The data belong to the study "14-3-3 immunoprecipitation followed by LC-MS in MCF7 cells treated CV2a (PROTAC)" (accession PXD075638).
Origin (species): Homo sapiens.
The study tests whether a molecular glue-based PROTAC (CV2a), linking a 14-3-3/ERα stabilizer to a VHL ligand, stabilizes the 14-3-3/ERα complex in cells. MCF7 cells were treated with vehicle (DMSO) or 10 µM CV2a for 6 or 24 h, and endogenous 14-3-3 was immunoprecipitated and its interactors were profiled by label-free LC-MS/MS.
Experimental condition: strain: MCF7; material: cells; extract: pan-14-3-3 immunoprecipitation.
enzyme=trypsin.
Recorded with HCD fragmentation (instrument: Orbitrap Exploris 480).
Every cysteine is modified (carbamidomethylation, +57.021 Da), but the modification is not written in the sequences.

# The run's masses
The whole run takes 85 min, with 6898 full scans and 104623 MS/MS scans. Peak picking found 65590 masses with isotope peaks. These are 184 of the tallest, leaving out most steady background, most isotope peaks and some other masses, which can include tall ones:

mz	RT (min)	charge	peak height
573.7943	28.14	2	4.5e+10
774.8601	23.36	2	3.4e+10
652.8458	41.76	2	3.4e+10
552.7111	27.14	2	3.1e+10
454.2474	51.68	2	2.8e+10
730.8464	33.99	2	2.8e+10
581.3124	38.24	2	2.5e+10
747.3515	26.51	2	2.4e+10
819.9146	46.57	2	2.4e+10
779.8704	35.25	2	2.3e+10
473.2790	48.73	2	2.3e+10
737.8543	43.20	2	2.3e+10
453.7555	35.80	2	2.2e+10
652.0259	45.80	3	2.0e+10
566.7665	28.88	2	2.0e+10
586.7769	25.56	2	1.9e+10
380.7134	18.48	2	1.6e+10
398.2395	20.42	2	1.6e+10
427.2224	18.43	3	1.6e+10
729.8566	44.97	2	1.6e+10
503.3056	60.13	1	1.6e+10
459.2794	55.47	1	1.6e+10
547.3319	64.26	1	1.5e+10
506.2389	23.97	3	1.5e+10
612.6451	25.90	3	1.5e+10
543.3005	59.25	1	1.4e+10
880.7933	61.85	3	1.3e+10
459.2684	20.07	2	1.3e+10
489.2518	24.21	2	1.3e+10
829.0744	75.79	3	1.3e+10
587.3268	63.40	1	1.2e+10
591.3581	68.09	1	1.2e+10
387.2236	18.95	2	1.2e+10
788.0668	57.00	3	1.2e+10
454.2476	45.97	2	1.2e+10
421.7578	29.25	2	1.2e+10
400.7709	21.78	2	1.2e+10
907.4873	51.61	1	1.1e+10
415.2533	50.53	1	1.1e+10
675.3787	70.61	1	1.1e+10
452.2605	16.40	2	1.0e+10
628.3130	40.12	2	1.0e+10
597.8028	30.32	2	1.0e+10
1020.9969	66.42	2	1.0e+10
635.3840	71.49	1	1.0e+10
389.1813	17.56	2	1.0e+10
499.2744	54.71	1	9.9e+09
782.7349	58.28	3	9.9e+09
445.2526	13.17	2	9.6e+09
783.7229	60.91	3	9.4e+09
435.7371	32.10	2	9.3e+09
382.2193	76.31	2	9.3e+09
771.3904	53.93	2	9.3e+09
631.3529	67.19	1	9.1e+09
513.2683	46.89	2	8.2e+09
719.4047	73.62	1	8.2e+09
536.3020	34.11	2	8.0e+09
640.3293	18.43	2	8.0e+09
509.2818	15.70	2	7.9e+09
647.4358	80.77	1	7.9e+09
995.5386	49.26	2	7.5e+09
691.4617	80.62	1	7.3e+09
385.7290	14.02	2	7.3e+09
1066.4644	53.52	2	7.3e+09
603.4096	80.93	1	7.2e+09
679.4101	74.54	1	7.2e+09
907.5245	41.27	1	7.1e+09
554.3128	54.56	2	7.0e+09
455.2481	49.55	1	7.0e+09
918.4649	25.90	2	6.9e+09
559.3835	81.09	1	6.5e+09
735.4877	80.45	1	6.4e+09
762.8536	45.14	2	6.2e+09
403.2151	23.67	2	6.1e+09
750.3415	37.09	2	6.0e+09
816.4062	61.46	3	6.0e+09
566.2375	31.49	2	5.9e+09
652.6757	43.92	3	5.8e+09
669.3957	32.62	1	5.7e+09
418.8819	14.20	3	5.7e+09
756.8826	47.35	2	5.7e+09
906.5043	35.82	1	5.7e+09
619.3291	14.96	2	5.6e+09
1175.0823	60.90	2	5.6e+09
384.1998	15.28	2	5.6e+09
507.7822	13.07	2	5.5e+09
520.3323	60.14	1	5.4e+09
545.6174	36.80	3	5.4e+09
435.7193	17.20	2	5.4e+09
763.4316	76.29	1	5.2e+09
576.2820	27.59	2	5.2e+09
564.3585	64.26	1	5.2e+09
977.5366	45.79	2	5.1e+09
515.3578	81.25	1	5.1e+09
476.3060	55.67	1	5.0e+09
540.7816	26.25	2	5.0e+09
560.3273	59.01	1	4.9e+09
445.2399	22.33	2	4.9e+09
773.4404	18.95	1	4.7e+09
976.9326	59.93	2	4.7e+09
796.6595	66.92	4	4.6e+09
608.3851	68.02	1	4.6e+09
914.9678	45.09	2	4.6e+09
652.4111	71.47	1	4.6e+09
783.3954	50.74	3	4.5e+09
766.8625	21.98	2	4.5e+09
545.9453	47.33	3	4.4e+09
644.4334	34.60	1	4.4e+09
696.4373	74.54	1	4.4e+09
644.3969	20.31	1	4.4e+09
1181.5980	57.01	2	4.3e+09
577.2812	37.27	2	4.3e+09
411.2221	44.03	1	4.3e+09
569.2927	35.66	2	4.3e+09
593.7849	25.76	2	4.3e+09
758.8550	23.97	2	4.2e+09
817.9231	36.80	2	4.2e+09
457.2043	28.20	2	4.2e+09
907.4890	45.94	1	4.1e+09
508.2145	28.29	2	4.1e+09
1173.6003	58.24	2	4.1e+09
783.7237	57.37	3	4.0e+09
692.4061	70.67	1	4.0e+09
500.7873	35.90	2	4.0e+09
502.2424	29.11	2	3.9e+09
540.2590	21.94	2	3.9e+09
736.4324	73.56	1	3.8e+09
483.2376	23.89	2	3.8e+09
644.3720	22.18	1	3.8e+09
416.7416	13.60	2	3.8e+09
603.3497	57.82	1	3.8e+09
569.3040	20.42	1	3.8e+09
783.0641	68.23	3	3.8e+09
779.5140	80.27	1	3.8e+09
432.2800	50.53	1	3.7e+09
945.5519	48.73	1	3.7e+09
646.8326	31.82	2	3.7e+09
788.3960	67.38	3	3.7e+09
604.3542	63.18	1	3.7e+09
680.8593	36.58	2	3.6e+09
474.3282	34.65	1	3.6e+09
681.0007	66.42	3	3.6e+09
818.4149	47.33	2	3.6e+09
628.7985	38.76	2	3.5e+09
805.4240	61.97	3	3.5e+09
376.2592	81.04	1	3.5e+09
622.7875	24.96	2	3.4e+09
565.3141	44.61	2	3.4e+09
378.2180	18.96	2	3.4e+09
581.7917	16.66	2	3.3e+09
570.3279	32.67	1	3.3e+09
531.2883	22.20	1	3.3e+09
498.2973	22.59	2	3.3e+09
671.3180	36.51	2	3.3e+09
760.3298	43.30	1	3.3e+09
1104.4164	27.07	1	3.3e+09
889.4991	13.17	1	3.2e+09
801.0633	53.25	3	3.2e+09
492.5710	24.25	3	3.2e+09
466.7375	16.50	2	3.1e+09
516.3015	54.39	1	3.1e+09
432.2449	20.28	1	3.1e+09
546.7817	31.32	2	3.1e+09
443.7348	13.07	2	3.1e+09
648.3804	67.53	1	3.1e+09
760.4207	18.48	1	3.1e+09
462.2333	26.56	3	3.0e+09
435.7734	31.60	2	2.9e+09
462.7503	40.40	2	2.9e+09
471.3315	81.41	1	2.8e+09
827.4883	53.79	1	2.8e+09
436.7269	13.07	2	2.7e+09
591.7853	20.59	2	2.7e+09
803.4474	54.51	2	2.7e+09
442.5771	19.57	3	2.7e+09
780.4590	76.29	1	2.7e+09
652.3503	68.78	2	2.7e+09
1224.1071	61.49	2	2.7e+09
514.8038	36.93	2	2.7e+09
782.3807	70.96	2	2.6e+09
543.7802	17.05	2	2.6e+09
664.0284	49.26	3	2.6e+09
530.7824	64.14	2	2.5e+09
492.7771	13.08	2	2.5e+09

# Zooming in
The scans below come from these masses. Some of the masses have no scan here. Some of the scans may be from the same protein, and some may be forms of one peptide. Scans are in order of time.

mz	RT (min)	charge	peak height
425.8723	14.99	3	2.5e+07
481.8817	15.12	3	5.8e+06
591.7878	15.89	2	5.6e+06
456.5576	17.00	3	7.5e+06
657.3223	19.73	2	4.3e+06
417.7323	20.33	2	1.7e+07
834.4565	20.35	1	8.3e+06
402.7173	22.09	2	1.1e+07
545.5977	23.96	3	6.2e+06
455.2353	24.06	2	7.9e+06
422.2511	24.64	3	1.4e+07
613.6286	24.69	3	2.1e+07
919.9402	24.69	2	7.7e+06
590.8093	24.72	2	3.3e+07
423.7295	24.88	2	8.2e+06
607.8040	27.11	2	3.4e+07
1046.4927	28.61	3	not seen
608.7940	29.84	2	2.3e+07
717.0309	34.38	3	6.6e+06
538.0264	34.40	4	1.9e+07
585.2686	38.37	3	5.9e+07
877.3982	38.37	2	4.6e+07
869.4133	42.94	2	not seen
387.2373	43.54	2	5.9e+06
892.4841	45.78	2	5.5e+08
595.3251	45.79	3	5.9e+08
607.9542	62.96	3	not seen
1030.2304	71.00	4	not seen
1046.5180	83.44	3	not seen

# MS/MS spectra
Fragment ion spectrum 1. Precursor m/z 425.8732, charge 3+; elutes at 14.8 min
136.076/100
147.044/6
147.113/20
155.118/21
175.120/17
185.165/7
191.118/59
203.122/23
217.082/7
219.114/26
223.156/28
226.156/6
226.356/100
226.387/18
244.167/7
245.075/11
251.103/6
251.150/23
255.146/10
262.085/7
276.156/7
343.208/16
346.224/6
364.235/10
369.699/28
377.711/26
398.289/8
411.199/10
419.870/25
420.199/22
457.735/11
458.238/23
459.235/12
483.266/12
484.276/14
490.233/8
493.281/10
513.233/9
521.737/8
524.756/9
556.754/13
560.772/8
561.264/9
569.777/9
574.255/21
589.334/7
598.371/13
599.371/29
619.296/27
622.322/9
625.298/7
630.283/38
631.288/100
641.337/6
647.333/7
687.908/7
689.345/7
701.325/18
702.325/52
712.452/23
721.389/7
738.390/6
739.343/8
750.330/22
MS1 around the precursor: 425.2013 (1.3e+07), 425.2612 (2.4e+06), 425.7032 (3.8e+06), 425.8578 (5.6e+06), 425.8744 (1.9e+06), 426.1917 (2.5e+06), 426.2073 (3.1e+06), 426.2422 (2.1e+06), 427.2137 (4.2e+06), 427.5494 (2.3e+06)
Matched peaks:
ion	m/z
y1	147.11
y8(2+)	513.23
b2	251.15
b3	364.24
b4	493.28
b3-H2O	346.22
a2	223.16
p-H2O(3+)	419.87
p-NH3(3+)	420.20
Top candidate: IHLETM[+15.9949]CEVK
Certainty: 85%
Protein: Pyridine nucleotide-disulfide oxidoreductase domain-containing protein 1 (PYROXD1, Q8WU10)

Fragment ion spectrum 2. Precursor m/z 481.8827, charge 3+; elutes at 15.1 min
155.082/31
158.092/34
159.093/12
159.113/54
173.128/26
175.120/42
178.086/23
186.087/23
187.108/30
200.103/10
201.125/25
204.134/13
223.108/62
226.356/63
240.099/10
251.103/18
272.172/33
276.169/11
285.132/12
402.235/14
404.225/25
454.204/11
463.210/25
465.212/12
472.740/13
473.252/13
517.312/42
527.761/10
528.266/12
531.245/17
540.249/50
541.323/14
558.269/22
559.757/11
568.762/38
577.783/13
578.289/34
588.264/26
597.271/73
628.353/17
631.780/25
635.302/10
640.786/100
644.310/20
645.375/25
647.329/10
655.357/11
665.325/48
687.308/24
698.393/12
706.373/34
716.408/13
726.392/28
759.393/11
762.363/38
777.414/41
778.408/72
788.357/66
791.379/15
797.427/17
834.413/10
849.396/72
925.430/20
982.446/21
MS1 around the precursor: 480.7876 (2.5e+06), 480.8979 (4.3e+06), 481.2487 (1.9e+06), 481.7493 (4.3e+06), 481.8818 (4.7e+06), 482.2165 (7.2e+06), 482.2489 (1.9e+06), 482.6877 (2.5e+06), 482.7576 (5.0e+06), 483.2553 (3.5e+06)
Matched peaks:
ion	m/z
y1	175.12
y4	558.27
y5	687.31
y6	788.36
y7	925.43
y7(2+)	463.21
y8	982.45
y9(2+)	540.25
y10(2+)	568.76
y11(2+)	597.27
y12(2+)	640.79
b2	251.10
y1-NH3	158.09
y7-H2O(2+)	454.20
y9-H2O(2+)	531.25
y10-H2O(2+)	559.76
y11-H2O(2+)	588.26
y12-H2O(2+)	631.78
a2	223.11
Top candidate: YSGGPGHTEGYYR
Certainty: 99%
Protein: Trafficking protein particle complex subunit 9 (TRAPPC9, Q96Q05)
Further peaks fit a co-eluting peptide: LNRPSSAAQLQTR, charge 3, m/z 481.27; its peaks: y2 276.17, y3 404.23, y4 517.31, b6 655.36, y6 716.41, b7 726.39, b8 797.43

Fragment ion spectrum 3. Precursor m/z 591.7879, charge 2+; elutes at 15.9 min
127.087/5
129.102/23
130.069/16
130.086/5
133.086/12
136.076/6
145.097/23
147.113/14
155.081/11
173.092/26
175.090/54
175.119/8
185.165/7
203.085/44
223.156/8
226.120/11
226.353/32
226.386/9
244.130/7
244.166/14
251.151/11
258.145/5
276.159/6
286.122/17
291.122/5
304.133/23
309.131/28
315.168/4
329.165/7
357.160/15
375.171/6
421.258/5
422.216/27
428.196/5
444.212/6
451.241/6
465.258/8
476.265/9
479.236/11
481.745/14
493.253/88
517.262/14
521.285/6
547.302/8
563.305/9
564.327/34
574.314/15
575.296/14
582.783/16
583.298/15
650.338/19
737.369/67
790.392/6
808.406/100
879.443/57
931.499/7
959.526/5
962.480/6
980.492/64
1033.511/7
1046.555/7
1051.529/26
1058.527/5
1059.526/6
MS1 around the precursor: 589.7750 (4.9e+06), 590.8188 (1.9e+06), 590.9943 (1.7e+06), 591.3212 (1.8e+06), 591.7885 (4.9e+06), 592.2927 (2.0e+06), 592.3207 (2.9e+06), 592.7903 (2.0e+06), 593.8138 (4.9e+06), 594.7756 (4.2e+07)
Matched peaks:
ion	m/z
y1	147.11
y2	276.16
y5	563.31
y6	650.34
y7	737.37
y8	808.41
y9	879.44
y10	980.49
y11	1051.53
b2	203.09
b3	304.13
b4	375.17
y1-H2O	129.10
y1-NH3	130.09
y2-H2O	258.15
y8-H2O	790.39
y10-H2O	962.48
y10-H2O(2+)	481.75
y11-H2O	1033.51
y11-H2O(2+)	517.26
b3-H2O	286.12
b4-H2O	357.16
b5-H2O	428.20
a2	175.09
p-H2O(2+)	582.78
internal-AT-CO	145.10
internal-AT-H2O	155.08
internal-AT	173.09
internal-ATA-H2O	226.12
internal-ATA	244.13
internal-ATAA	315.17
Top candidate: MATAASSSSLEK
Certainty: 99%
Protein: Actin, cytoplasmic 2 (ACTG1, P63261) (or a close relative)

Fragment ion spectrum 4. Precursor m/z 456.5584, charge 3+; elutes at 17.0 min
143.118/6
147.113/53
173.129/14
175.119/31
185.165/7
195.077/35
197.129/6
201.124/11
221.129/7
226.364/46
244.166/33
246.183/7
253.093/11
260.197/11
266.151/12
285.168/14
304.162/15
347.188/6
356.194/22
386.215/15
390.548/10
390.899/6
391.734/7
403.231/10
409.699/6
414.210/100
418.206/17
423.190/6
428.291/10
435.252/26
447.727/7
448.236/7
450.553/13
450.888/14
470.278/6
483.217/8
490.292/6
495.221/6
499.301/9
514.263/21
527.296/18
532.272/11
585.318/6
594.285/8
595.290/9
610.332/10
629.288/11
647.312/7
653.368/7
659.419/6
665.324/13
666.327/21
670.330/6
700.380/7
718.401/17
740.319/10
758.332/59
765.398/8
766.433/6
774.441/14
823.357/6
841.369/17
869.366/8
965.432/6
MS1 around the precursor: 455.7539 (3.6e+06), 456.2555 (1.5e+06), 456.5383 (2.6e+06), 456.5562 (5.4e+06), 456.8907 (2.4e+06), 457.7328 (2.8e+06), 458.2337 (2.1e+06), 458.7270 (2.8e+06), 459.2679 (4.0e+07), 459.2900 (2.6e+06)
Matched peaks:
ion	m/z
y1	175.12
y3	403.23
y4	532.27
b4	495.22
b5	594.29
b8	965.43
b8(2+)	483.22
y4-H2O	514.26
y5-NH3	629.29
b7-H2O(2+)	409.70
p-H2O(3+)	450.55
p-NH3(3+)	450.89
Top candidate: HIDEVQNEIDR
Certainty: 98%
Protein: Protein SET (SET, Q01105) (or a close relative)

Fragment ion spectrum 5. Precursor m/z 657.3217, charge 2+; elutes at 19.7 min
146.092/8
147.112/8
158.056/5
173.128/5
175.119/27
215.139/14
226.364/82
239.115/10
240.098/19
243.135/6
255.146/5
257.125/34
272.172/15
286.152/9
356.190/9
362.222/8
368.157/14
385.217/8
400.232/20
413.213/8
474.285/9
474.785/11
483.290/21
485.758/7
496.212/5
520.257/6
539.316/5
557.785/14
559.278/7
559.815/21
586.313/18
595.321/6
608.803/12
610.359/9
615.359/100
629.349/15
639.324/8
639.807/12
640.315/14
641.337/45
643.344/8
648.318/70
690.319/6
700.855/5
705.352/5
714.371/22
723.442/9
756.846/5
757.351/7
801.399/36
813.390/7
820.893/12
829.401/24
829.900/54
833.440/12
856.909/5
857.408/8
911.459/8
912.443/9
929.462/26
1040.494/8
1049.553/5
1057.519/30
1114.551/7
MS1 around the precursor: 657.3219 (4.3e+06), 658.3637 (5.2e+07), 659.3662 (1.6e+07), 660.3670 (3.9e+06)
Matched peaks:
ion	m/z
y1	175.12
y2	272.17
y4	400.23
y5	586.31
y7	714.37
y8	801.40
y9	929.46
y10	1057.52
b2	257.13
y2-NH3	255.15
y9-H2O	911.46
y9-NH3	912.44
y10-NH3	1040.49
y10-H2O(2+)	520.26
b2-H2O	239.12
b2-NH3	240.10
b3-NH3	368.16
b4-NH3	496.21
p-H2O(2+)	648.32
Top candidate: QQQQSGAWGAPR
Certainty: 99%
Protein: Leucine-rich repeat and calponin homology domain-containing protein 4 (LRCH4, O75427)

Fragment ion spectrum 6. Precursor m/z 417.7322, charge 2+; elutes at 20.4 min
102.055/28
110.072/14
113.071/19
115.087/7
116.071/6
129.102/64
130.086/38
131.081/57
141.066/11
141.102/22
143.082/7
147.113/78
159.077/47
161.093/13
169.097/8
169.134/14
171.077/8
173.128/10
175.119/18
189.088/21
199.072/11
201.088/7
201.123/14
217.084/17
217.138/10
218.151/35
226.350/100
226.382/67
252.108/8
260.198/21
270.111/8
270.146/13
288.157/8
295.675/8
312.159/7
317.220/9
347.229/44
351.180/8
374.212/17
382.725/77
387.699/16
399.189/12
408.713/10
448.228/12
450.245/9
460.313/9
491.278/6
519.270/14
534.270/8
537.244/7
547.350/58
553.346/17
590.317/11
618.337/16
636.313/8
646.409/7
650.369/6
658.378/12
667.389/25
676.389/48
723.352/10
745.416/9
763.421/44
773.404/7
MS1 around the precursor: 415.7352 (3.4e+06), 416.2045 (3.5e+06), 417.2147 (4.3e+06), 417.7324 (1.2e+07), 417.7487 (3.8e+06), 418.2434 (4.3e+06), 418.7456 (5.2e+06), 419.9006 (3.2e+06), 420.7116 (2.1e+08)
Matched peaks:
ion	m/z
y1	147.11
y2	260.20
y3	347.23
y4	460.31
y5	547.35
y6	676.39
y7	763.42
b2	159.08
y1-H2O	129.10
y1-NH3	130.09
y6-H2O	658.38
y7-H2O	745.42
b2-H2O	141.07
b3-H2O	270.11
a2	131.08
internal-SIS-H2O	270.15
internal-SIS	288.16
immonium E	102.06
Top candidate: ASESISLK
Certainty: 99%
Protein: LIM domain only protein 7 (LMO7, Q8WWI1)

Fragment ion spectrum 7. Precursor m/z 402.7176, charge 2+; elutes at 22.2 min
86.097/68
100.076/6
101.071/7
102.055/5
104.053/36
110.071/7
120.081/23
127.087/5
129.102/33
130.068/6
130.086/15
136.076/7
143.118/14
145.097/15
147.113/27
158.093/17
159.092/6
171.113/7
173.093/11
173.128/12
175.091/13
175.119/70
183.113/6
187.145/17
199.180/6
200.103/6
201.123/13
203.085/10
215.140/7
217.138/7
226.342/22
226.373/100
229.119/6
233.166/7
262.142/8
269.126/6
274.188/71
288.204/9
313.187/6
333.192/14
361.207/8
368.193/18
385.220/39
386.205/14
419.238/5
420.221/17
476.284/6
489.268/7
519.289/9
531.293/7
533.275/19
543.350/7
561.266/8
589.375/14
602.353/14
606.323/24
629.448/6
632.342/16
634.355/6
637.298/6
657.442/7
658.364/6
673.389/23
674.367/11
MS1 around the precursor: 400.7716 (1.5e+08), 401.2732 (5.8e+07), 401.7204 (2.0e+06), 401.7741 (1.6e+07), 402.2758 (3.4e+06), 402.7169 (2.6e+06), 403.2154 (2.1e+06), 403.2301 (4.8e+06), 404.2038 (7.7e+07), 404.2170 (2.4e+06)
Matched peaks:
ion	m/z
y1	147.11
y2	262.14
y3	361.21
y4	489.27
y5	602.35
y6	673.39
b2	203.09
y1-H2O	129.10
y1-NH3	130.09
a2	175.09
internal-AIQ	313.19
immonium L/I	86.10
immonium Q	101.07
immonium M	104.05
Top candidate: MAIQVDK
Certainty: 99%
Protein: Trafficking protein particle complex subunit 9 (TRAPPC9, Q96Q05)

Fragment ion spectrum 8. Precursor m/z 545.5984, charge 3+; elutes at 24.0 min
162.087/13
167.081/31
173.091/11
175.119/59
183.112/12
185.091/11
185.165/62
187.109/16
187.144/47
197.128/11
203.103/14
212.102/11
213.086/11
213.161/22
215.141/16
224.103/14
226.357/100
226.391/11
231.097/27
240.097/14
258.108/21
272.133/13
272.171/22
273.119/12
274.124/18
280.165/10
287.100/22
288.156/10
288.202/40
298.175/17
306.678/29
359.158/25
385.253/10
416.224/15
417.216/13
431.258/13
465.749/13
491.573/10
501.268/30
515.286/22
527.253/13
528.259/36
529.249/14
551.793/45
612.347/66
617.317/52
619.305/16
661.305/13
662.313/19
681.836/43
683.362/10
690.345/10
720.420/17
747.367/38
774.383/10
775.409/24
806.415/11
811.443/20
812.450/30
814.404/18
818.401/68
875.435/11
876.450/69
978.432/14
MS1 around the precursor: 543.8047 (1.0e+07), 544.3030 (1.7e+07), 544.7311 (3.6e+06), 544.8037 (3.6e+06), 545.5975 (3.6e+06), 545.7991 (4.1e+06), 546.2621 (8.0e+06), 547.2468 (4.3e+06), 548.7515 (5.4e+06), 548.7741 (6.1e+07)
Matched peaks:
ion	m/z
y1	175.12
y2	272.17
y7(2+)	416.22
y8(2+)	465.75
y9(2+)	501.27
y10(2+)	551.79
y11(2+)	617.32
y12(2+)	681.84
y14(2+)	774.38
b3	273.12
y6-NH3	683.36
y7-NH3	814.40
Top candidate: SGQEMTAVMQSGRPR
Certainty: 99%
Protein: Transmembrane and coiled-coil domains protein 1 (TMCC1, O94876)

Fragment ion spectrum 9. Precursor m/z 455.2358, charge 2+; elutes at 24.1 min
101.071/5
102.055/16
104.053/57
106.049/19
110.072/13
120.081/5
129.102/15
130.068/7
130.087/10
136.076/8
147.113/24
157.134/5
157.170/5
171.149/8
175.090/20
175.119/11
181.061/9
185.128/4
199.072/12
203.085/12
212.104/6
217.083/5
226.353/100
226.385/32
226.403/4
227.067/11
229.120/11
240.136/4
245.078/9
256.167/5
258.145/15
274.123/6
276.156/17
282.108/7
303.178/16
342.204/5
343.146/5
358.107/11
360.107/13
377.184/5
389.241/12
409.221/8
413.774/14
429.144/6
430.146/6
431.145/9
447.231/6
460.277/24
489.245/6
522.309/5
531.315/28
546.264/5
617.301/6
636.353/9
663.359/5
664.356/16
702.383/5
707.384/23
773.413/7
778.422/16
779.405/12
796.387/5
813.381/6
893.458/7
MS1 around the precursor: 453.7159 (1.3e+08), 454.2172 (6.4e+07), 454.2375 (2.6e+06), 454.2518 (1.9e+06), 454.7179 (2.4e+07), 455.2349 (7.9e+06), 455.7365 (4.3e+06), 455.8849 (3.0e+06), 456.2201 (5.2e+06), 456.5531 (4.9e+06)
Matched peaks:
ion	m/z
y1	175.12
y3	409.22
y4	522.31
y5	636.35
y6	707.38
y7	778.42
b2	203.09
b3	274.12
a2	175.09
immonium M	104.05
immonium Y	136.08
Top candidate: MAANLYAR
Certainty: 90%
Protein: Coatomer subunit beta (COPB1, P53618)

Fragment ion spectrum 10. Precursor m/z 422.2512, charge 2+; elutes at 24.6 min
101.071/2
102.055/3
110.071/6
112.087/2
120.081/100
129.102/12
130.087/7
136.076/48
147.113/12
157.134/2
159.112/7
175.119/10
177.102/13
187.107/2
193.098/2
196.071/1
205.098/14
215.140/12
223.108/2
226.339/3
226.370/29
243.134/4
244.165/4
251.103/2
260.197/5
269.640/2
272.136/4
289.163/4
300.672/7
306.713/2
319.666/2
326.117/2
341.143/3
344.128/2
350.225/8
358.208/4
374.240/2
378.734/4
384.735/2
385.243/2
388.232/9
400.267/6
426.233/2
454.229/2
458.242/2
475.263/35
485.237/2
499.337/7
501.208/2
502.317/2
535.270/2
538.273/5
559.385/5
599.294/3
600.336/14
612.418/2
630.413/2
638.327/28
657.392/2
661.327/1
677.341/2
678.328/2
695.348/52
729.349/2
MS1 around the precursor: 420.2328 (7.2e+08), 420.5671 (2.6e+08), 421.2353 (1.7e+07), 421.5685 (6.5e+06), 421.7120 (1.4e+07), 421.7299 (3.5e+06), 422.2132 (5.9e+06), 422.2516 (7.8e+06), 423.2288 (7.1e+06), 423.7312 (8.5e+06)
Matched peaks:
ion	m/z
y1	147.11
y2	260.20
y5	559.39
y6	630.41
y7(2+)	350.23
b6	485.24
y1-H2O	129.10
y1-NH3	130.09
y6-H2O	612.42
y6-H2O(2+)	306.71
y8-H2O(2+)	384.74
b3-H2O	196.07
Top candidate: GSS[-18.0106]ASLVLK
Certainty: 30%
Other contenders: GS[-18.0106]SASLVLK 10%
The peaks do not settle the modification site.
Protein: Solute carrier family 25 member 3 (SLC25A3, Q00325), if the peptide is right

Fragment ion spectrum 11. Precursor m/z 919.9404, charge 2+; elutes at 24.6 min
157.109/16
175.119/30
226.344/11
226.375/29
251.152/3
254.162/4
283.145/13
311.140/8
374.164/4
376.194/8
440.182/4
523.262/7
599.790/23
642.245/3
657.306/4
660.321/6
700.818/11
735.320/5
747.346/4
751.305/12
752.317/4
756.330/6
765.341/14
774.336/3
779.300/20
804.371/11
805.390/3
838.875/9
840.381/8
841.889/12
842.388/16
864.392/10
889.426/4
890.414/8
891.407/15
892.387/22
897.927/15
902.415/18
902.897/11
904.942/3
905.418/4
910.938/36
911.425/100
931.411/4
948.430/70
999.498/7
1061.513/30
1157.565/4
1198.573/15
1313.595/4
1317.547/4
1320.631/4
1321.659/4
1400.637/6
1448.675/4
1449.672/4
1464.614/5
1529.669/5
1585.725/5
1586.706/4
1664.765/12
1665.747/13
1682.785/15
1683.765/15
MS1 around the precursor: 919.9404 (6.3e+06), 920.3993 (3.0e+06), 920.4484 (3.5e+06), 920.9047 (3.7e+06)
Matched peaks:
ion	m/z
y1	175.12
y7	840.38
y14	1585.73
y15	1682.79
y15(2+)	841.89
b2	254.16
b9	999.50
b11	1157.57
b12	1320.63
b13	1448.68
b15	1664.77
y1-H2O	157.11
y3-NH3	374.16
y6-NH3	752.32
y15-NH3	1665.75
p-H2O(2+)	910.94
p-NH3(2+)	911.43
y15(2+) isotope	842.39
b13 isotope	1449.67
Top candidate: RPPTMTVSEASYQSER
Certainty: 90%
Protein: LIM domain only protein 7 (LMO7, Q8WWI1)

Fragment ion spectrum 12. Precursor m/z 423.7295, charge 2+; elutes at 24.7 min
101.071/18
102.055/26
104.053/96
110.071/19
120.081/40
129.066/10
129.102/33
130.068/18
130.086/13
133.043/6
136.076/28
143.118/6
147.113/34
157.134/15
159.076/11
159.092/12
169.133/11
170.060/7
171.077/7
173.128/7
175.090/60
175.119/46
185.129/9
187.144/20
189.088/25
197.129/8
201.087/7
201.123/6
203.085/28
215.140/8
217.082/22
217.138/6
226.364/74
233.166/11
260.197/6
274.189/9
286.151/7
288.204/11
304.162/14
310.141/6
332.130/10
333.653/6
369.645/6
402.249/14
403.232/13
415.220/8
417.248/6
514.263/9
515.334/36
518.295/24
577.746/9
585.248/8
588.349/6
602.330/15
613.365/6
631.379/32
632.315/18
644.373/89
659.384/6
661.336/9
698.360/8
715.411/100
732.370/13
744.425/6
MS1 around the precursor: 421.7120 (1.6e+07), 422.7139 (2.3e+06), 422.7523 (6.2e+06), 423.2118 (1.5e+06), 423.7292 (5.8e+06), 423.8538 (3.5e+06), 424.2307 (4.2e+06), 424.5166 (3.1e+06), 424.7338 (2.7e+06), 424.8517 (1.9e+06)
Matched peaks:
ion	m/z
y1	175.12
y2	274.19
y3	402.25
y4	515.33
y5	644.37
y6	715.41
b2	203.09
b3	332.13
a2	175.09
p-NH3(2+)	415.22
immonium Q	101.07
immonium E	102.06
immonium M	104.05
Top candidate: MAELQVR
Certainty: 99%
Protein: Rho guanine nucleotide exchange factor 19 (ARHGEF19, Q8IW93)

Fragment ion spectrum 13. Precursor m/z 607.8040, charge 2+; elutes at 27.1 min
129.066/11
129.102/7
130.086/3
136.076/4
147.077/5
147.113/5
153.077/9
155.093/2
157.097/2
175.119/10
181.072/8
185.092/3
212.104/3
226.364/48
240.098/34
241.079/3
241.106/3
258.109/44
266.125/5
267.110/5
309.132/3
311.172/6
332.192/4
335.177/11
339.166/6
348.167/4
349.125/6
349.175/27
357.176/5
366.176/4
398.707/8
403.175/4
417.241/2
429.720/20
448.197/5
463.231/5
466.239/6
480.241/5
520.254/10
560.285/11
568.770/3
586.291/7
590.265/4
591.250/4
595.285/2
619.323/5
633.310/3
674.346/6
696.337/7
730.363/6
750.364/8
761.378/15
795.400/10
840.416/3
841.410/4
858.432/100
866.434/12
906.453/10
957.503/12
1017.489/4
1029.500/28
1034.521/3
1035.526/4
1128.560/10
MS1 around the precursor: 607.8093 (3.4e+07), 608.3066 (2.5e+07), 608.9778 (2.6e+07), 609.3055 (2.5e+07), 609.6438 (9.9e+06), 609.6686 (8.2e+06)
Matched peaks:
ion	m/z
y1	175.12
y3	417.24
y6	674.35
y7	761.38
y8	858.43
y8(2+)	429.72
y9	957.50
b2	258.11
b3	357.18
y8-H2O	840.42
y8-NH3	841.41
b2-H2O	240.10
b2-NH3	241.08
b3-H2O	339.17
internal-GA	129.07
internal-PS-CO	157.10
internal-PS	185.09
Top candidate: EQVPSGAELER
Certainty: 99%
Protein: LIM domain only protein 7 (LMO7, Q8WWI1)

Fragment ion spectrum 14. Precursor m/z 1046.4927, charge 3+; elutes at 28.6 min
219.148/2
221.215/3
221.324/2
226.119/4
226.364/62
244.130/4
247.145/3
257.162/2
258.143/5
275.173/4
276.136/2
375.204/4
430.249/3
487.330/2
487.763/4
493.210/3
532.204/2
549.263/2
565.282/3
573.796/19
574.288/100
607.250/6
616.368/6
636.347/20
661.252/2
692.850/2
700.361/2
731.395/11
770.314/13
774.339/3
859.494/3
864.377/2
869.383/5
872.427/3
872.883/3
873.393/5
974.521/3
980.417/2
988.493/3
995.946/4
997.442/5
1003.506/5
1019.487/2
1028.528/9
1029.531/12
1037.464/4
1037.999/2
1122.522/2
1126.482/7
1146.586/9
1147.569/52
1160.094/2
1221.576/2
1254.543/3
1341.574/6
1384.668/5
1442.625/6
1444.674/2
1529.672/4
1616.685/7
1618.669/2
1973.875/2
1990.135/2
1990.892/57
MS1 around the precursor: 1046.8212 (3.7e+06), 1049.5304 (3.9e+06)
Matched peaks: no assignments
Top candidate: unassigned

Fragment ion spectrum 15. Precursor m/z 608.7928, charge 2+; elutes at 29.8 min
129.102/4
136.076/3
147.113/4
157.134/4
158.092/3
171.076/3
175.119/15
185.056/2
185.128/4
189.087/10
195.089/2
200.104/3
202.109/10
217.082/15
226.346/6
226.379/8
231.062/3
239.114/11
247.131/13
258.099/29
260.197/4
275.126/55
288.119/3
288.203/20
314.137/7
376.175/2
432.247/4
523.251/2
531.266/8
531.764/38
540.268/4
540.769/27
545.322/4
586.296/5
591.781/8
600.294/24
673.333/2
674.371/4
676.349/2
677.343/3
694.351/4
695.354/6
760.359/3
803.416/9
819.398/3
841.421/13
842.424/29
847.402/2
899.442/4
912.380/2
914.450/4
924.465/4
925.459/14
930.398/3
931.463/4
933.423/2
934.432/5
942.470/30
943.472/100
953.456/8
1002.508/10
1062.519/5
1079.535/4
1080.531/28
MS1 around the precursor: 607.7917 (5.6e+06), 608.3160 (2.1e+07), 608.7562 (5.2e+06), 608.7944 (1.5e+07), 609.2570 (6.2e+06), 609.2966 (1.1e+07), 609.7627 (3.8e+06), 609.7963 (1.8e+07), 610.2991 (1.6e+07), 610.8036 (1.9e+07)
Matched peaks:
ion	m/z
y1	175.12
y2	288.20
y5	694.35
y6	841.42
y7	942.47
y8	1079.54
y8(2+)	540.27
b2	275.13
b3	376.18
y1-NH3	158.09
y5-H2O	676.35
y7-H2O	924.47
y8-H2O(2+)	531.27
a2	247.13
immonium Y	136.08
Top candidate: HHTFYNELR
Certainty: 90%
Protein: Actin, cytoplasmic 2 (ACTG1, P63261) (or a close relative)

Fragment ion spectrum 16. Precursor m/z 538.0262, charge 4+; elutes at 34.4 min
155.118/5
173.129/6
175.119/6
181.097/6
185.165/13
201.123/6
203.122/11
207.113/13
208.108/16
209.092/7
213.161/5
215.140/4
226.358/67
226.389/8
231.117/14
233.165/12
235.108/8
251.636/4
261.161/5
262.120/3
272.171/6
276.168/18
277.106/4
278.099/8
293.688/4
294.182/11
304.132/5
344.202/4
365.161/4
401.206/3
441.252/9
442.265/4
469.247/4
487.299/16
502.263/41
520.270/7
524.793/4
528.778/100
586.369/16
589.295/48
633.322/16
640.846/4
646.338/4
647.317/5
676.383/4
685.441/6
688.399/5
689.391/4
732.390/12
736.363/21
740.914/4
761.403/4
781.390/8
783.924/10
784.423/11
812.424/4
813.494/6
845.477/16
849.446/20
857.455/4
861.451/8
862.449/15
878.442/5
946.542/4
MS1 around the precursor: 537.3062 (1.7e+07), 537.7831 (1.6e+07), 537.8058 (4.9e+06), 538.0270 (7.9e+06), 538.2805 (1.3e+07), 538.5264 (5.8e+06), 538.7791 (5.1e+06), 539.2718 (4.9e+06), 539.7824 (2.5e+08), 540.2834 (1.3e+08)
Matched peaks:
ion	m/z
y1	175.12
y2	272.17
y4	487.30
y5	586.37
y5(2+)	293.69
y6	685.44
y8	813.49
y14(2+)	676.38
y16(2+)	783.92
y17(2+)	857.46
b3	262.12
y16(2+) isotope	784.42
Top candidate: GGFSSFSQATHSAAGAVVSKPR
Certainty: 90%
Protein: Transmembrane and coiled-coil domains protein 1 (TMCC1, O94876)

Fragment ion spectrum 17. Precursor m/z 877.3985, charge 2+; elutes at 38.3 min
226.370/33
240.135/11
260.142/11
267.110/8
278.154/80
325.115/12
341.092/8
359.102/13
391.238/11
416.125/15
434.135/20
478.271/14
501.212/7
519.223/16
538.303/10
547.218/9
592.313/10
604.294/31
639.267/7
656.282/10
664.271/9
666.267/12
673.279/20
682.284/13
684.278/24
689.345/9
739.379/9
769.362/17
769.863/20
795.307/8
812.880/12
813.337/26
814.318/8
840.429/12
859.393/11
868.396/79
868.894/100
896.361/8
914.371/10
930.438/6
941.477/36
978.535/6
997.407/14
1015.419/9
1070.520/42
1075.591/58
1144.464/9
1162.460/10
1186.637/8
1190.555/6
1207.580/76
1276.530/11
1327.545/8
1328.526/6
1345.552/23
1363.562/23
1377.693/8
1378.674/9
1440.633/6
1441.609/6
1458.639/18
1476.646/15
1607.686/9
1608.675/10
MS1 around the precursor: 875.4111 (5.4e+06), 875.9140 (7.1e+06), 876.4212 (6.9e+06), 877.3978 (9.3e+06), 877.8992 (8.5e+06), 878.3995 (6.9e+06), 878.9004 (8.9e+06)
Matched peaks:
ion	m/z
y2	278.15
y3	391.24
y4	478.27
y5	592.31
y6	739.38
y7	840.43
y8	941.48
y9	1070.52
y10	1207.58
y10(2+)	604.29
y12	1377.69
y12(2+)	689.35
y13(2+)	769.36
y14(2+)	812.88
b4	434.14
b5	547.22
b6	684.28
b8	914.37
b9	1015.42
b11	1276.53
b12	1363.56
b12(2+)	682.28
b13	1476.65
b14	1607.69
y2-H2O	260.14
y10-NH3	1190.56
b3-H2O	359.10
b4-H2O	416.13
b6-H2O	666.27
b7-H2O	795.31
b8-H2O	896.36
b9-H2O	997.41
b10-H2O	1144.46
b12-H2O	1345.55
b12-H2O(2+)	673.28
b13-H2O	1458.64
a5	519.22
a6	656.28
p-H2O(2+)	868.40
p-NH3(2+)	868.89
internal-HE	267.11
y13(2+) isotope	769.86
b14 isotope	1608.68
Top candidate: ESCGIHETTFNSIMK
Certainty: 99%
Protein: Actin, cytoplasmic 2 (ACTG1, P63261) (or a close relative)

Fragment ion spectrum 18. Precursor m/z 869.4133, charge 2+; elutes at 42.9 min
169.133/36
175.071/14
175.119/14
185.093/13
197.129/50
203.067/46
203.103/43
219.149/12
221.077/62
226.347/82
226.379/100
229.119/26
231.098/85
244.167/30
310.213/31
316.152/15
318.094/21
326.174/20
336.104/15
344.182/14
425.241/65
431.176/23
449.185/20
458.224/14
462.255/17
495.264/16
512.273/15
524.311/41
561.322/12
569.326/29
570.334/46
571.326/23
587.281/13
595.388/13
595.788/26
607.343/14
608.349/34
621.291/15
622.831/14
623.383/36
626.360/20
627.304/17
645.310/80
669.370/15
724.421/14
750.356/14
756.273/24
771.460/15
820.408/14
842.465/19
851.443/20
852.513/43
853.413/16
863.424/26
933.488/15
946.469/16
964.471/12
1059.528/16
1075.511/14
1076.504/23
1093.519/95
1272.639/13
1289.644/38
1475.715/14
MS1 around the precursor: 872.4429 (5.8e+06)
Matched peaks:
ion	m/z
y2	221.08
y3	336.10
y4	449.19
y6	645.31
b2	231.10
b3	344.18
b4	458.22
b5	621.29
b7	863.42
b8	964.47
b9	1093.52
b10(2+)	595.79
b11	1289.64
y2-H2O	203.07
y3-H2O	318.09
y4-H2O	431.18
y6-H2O	627.30
b3-H2O	326.17
b8-H2O	946.47
b9-H2O	1075.51
b9-NH3	1076.50
b10-NH3(2+)	587.28
a2	203.10
internal-PV-CO	169.13
internal-PV	197.13
internal-LD	229.12
internal-PVL	310.21
internal-LDS	316.15
internal-PVLD	425.24
internal-PVLDS	512.27
Top candidate: TELNYKNTEPVLDSD
Certainty: 99%

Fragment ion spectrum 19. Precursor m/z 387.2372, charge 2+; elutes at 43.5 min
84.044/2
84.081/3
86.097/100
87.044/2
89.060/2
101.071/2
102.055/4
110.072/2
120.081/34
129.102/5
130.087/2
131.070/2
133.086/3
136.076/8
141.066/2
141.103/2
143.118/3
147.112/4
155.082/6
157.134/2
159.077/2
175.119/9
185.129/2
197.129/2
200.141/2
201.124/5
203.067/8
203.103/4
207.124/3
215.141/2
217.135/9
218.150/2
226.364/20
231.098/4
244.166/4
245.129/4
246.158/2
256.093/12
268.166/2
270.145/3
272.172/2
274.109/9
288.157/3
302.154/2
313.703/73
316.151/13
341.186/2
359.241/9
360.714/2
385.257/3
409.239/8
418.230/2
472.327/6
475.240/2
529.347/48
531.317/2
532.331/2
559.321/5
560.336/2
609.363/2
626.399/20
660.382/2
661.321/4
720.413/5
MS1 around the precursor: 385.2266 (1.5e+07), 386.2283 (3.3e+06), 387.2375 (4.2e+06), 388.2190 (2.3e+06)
Matched peaks:
ion	m/z
y1	175.12
y2	246.16
y3	359.24
y4	472.33
y5	529.35
y6	626.40
y6(2+)	313.70
b2	245.13
b3	302.15
a2	217.14
internal-PG	155.08
internal-LA-CO	157.13
internal-LA	185.13
internal-PGI	268.17
immonium L/I	86.10
immonium F	120.08
Top candidate: FPGILAR
Certainty: 98%
Protein: Rho guanine nucleotide exchange factor 19 (ARHGEF19, Q8IW93)

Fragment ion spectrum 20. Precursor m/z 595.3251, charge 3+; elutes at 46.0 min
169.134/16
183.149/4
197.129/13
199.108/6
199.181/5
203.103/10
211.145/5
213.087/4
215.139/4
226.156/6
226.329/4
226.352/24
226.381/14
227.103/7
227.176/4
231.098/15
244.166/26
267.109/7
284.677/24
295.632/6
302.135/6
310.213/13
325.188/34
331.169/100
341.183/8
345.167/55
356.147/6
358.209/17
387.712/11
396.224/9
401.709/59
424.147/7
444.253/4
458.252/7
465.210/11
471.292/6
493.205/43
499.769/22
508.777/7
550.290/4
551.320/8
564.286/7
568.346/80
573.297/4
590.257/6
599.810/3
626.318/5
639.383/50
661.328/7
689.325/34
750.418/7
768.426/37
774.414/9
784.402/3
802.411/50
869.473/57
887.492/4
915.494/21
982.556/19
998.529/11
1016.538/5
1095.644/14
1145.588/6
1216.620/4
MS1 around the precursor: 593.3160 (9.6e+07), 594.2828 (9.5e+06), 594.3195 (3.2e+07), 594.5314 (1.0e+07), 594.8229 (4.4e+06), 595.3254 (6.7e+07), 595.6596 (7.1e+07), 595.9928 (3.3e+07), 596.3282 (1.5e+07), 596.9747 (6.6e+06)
Matched peaks:
ion	m/z
y2	244.17
y3	358.21
y4	471.29
y5	568.35
y5(2+)	284.68
y6	639.38
y7	768.43
y8	869.47
y9	982.56
y10	1095.64
b2	227.10
b3	356.15
b4	493.21
b5	590.26
b5(2+)	295.63
b6	689.33
b6(2+)	345.17
b7	802.41
b7(2+)	401.71
b8	915.49
b8(2+)	458.25
b9	1016.54
b9(2+)	508.78
b10	1145.59
b10(2+)	573.30
b11	1216.62
y2-H2O	226.16
y3-NH3	341.18
y5-NH3	551.32
y7-H2O	750.42
b7-H2O	784.40
b9-H2O	998.53
b9-H2O(2+)	499.77
b10-H2O(2+)	564.29
b11-H2O(2+)	599.81
a2	199.11
a4	465.21
a6	661.33
a7	774.41
internal-PV-CO	169.13
internal-PL-CO	183.15
internal-PV	197.13
internal-LL-CO	199.18
internal-TE-CO	203.10
internal-PL	211.15
internal-TE-H2O	213.09
internal-LT	215.14
internal-LL	227.18
internal-TE	231.10
internal-EH	267.11
internal-TEA	302.14
internal-PVL	310.21
internal-PLN	325.19
internal-APLN	396.22
Top candidate: PEEHPVLLTEAPLNPK
Certainty: 99%
Protein: Actin, cytoplasmic 2 (ACTG1, P63261) (or a close relative)

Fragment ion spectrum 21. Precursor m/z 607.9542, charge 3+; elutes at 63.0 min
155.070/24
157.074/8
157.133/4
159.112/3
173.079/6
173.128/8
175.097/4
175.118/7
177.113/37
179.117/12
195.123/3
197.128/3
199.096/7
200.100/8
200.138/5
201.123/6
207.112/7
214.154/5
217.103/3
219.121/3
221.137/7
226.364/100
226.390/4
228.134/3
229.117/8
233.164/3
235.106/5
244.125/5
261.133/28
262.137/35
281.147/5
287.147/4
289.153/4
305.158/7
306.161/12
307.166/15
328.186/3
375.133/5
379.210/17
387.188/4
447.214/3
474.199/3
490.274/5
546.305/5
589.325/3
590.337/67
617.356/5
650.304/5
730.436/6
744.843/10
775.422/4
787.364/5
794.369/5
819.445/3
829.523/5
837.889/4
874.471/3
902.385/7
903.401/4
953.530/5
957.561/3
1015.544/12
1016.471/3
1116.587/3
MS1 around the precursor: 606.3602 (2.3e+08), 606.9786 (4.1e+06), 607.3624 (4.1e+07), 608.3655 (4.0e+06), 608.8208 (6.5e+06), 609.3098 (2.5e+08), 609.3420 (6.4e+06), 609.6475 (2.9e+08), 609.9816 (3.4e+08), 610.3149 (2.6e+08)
Matched peaks:
ion	m/z
y1	175.12
y4	490.27
y5	650.30
y6	787.36
y7	902.39
y12(2+)	744.84
y13(2+)	794.37
y14(2+)	837.89
b2	235.11
y2-NH3	305.16
a2	207.11
Top candidate: FSVCDVVLDHCPAFR
Certainty: 90%
Protein: Rho guanine nucleotide exchange factor 19 (ARHGEF19, Q8IW93)

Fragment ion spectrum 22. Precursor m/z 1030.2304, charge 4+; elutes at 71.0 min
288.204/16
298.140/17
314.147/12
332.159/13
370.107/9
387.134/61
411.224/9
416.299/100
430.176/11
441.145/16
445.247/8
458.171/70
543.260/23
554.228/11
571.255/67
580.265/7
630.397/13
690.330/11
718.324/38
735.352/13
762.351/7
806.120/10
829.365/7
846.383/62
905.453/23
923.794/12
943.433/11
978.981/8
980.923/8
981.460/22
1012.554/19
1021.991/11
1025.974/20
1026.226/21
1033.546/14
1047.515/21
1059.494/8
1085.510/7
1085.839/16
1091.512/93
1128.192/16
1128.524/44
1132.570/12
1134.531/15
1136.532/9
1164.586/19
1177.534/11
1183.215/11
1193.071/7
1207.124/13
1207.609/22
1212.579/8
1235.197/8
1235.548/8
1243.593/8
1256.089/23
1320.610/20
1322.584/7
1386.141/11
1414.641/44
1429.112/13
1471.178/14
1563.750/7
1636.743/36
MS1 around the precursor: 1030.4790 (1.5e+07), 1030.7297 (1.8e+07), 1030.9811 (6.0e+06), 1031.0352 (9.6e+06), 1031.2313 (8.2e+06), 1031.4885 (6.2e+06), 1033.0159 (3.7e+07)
Matched peaks:
ion	m/z
y3	416.30
y5	630.40
y7	905.45
y8	1033.55
y9	1164.59
y16(2+)	978.98
y17(2+)	1047.52
y19(2+)	1132.57
y20(2+)	1212.58
y21(2+)	1256.09
y22(2+)	1320.61
y23(2+)	1386.14
y24(2+)	1414.64
y25(2+)	1471.18
y28(3+)	1091.51
y30(3+)	1183.22
b3	387.13
b4	458.17
b5	571.26
b6	718.32
b7	846.38
b8	943.43
b10	1177.53
b7-NH3	829.37
a4	430.18
a5	543.26
a6	690.33
p-NH3(4+)	1025.97
internal-PEA	298.14
internal-PSF	332.16
internal-PEAL	411.22
internal-PSFL	445.25
p-NH3(4+) isotope	1026.23
Top candidate: CPEALFQPSFLGMESCGIHETTFNSIMKCDVDIRK
Certainty: 99%
Protein: Actin, cytoplasmic 2 (ACTG1, P63261) (or a close relative)

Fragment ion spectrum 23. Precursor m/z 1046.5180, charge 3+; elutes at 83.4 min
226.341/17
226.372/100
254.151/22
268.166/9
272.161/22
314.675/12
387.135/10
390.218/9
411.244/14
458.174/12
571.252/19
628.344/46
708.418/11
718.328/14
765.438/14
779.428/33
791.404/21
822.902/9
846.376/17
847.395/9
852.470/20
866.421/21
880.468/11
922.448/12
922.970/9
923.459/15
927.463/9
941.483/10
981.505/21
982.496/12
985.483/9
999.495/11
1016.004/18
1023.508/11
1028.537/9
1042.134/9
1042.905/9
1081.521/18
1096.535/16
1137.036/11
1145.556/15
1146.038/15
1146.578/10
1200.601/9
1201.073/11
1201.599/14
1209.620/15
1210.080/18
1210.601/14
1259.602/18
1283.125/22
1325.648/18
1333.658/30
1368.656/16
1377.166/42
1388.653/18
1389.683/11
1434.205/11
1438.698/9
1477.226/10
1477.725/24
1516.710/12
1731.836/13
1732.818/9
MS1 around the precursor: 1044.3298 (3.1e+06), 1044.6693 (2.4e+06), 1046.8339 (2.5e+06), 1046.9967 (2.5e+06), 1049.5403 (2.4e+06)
Matched peaks:
ion	m/z
y3	411.24
y6	708.42
y7	765.44
y8	852.47
y9	981.51
y10	1096.54
y11	1259.60
y12	1388.65
y13	1516.71
y14(2+)	822.90
y15	1731.84
y15(2+)	866.42
y16(2+)	922.97
y17(2+)	1016.00
y18(2+)	1081.52
y19(2+)	1145.56
y21(2+)	1283.13
y22(2+)	1333.66
y23(2+)	1377.17
y25(2+)	1477.23
b3	272.16
y19-NH3(2+)	1137.04
y20-NH3(2+)	1201.07
y23-NH3(2+)	1368.66
b3-H2O	254.15
b12-NH3	1389.68
y25(2+) isotope	1477.73
Top candidate: LASLSTFQQMWISKQEYDESGPSIVHR
Certainty: 99%
Protein: Actin, cytoplasmic 2 (ACTG1, P63261) (or a close relative)

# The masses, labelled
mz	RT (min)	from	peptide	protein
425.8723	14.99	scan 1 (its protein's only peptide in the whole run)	IHLETM[+15.9949]CEVK	PYROXD1 (rests on one peptide)
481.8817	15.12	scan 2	YSGGPGHTEGYYR	TRAPPC9
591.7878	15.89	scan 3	MATAASSSSLEK	ACTG1 (or a close relative)
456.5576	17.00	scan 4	HIDEVQNEIDR	SET (or a close relative)
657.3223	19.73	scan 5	QQQQSGAWGAPR	LRCH4
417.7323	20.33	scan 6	ASESISLK	LMO7
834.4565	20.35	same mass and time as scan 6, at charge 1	ASESISLK	LMO7
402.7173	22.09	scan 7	MAIQVDK	TRAPPC9
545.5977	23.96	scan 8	SGQEMTAVMQSGRPR	TMCC1
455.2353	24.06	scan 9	MAANLYAR	COPB1
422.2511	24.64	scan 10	GSS[-18.0106]ASLVLK (only a guess)	SLC25A3, if the peptide is right
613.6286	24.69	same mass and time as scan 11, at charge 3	RPPTMTVSEASYQSER	LMO7
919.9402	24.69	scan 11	RPPTMTVSEASYQSER	LMO7
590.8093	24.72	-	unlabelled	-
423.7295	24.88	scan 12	MAELQVR	ARHGEF19
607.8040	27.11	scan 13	EQVPSGAELER	LMO7
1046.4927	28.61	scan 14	unlabelled	-
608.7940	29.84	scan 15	HHTFYNELR	ACTG1 (or a close relative)
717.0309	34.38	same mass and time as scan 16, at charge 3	GGFSSFSQATHSAAGAVVSKPR	TMCC1
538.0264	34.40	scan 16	GGFSSFSQATHSAAGAVVSKPR	TMCC1
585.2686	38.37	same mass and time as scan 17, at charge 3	ESCGIHETTFNSIMK	ACTG1 (or a close relative)
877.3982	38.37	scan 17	ESCGIHETTFNSIMK	ACTG1 (or a close relative)
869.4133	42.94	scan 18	TELNYKNTEPVLDSD	-
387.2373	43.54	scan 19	FPGILAR	ARHGEF19
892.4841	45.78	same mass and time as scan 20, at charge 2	PEEHPVLLTEAPLNPK	ACTG1 (or a close relative)
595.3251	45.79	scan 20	PEEHPVLLTEAPLNPK	ACTG1 (or a close relative)
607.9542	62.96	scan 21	FSVCDVVLDHCPAFR	ARHGEF19
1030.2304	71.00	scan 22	CPEALFQPSFLGMESCGIHETTFNSIMKCDVDIRK	ACTG1 (or a close relative)
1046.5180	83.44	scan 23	LASLSTFQQMWISKQEYDESGPSIVHR	ACTG1 (or a close relative)

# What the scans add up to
- Scans 2 and 7: 2 peptides of Trafficking protein particle complex subunit 9 (TRAPPC9, Q96Q05). These scans cover residues 862-874 and 938-944 of its 1148 residues.
- Scans 3, 15, 17, 20, 22 and 23: 6 peptides of Actin, cytoplasmic 2 (ACTG1, P63261). These scans cover residues 87-95, 98-113, 227-238, 257-291 and 346-372 of its 375 residues. Each could also come from a close relative.
- Scans 6, 11 and 13: 3 peptides of LIM domain only protein 7 (LMO7, Q8WWI1). These scans cover residues 815-830, 1184-1191 and 1457-1467 of its 1683 residues.
- Scans 8 and 16: 2 peptides of Transmembrane and coiled-coil domains protein 1 (TMCC1, O94876). These scans cover residues 141-155 and 349-370 of its 653 residues.
- Scans 12, 19 and 21: 3 peptides of Rho guanine nucleotide exchange factor 19 (ARHGEF19, Q8IW93). These scans cover residues 449-463, 490-496 and 648-654 of its 802 residues.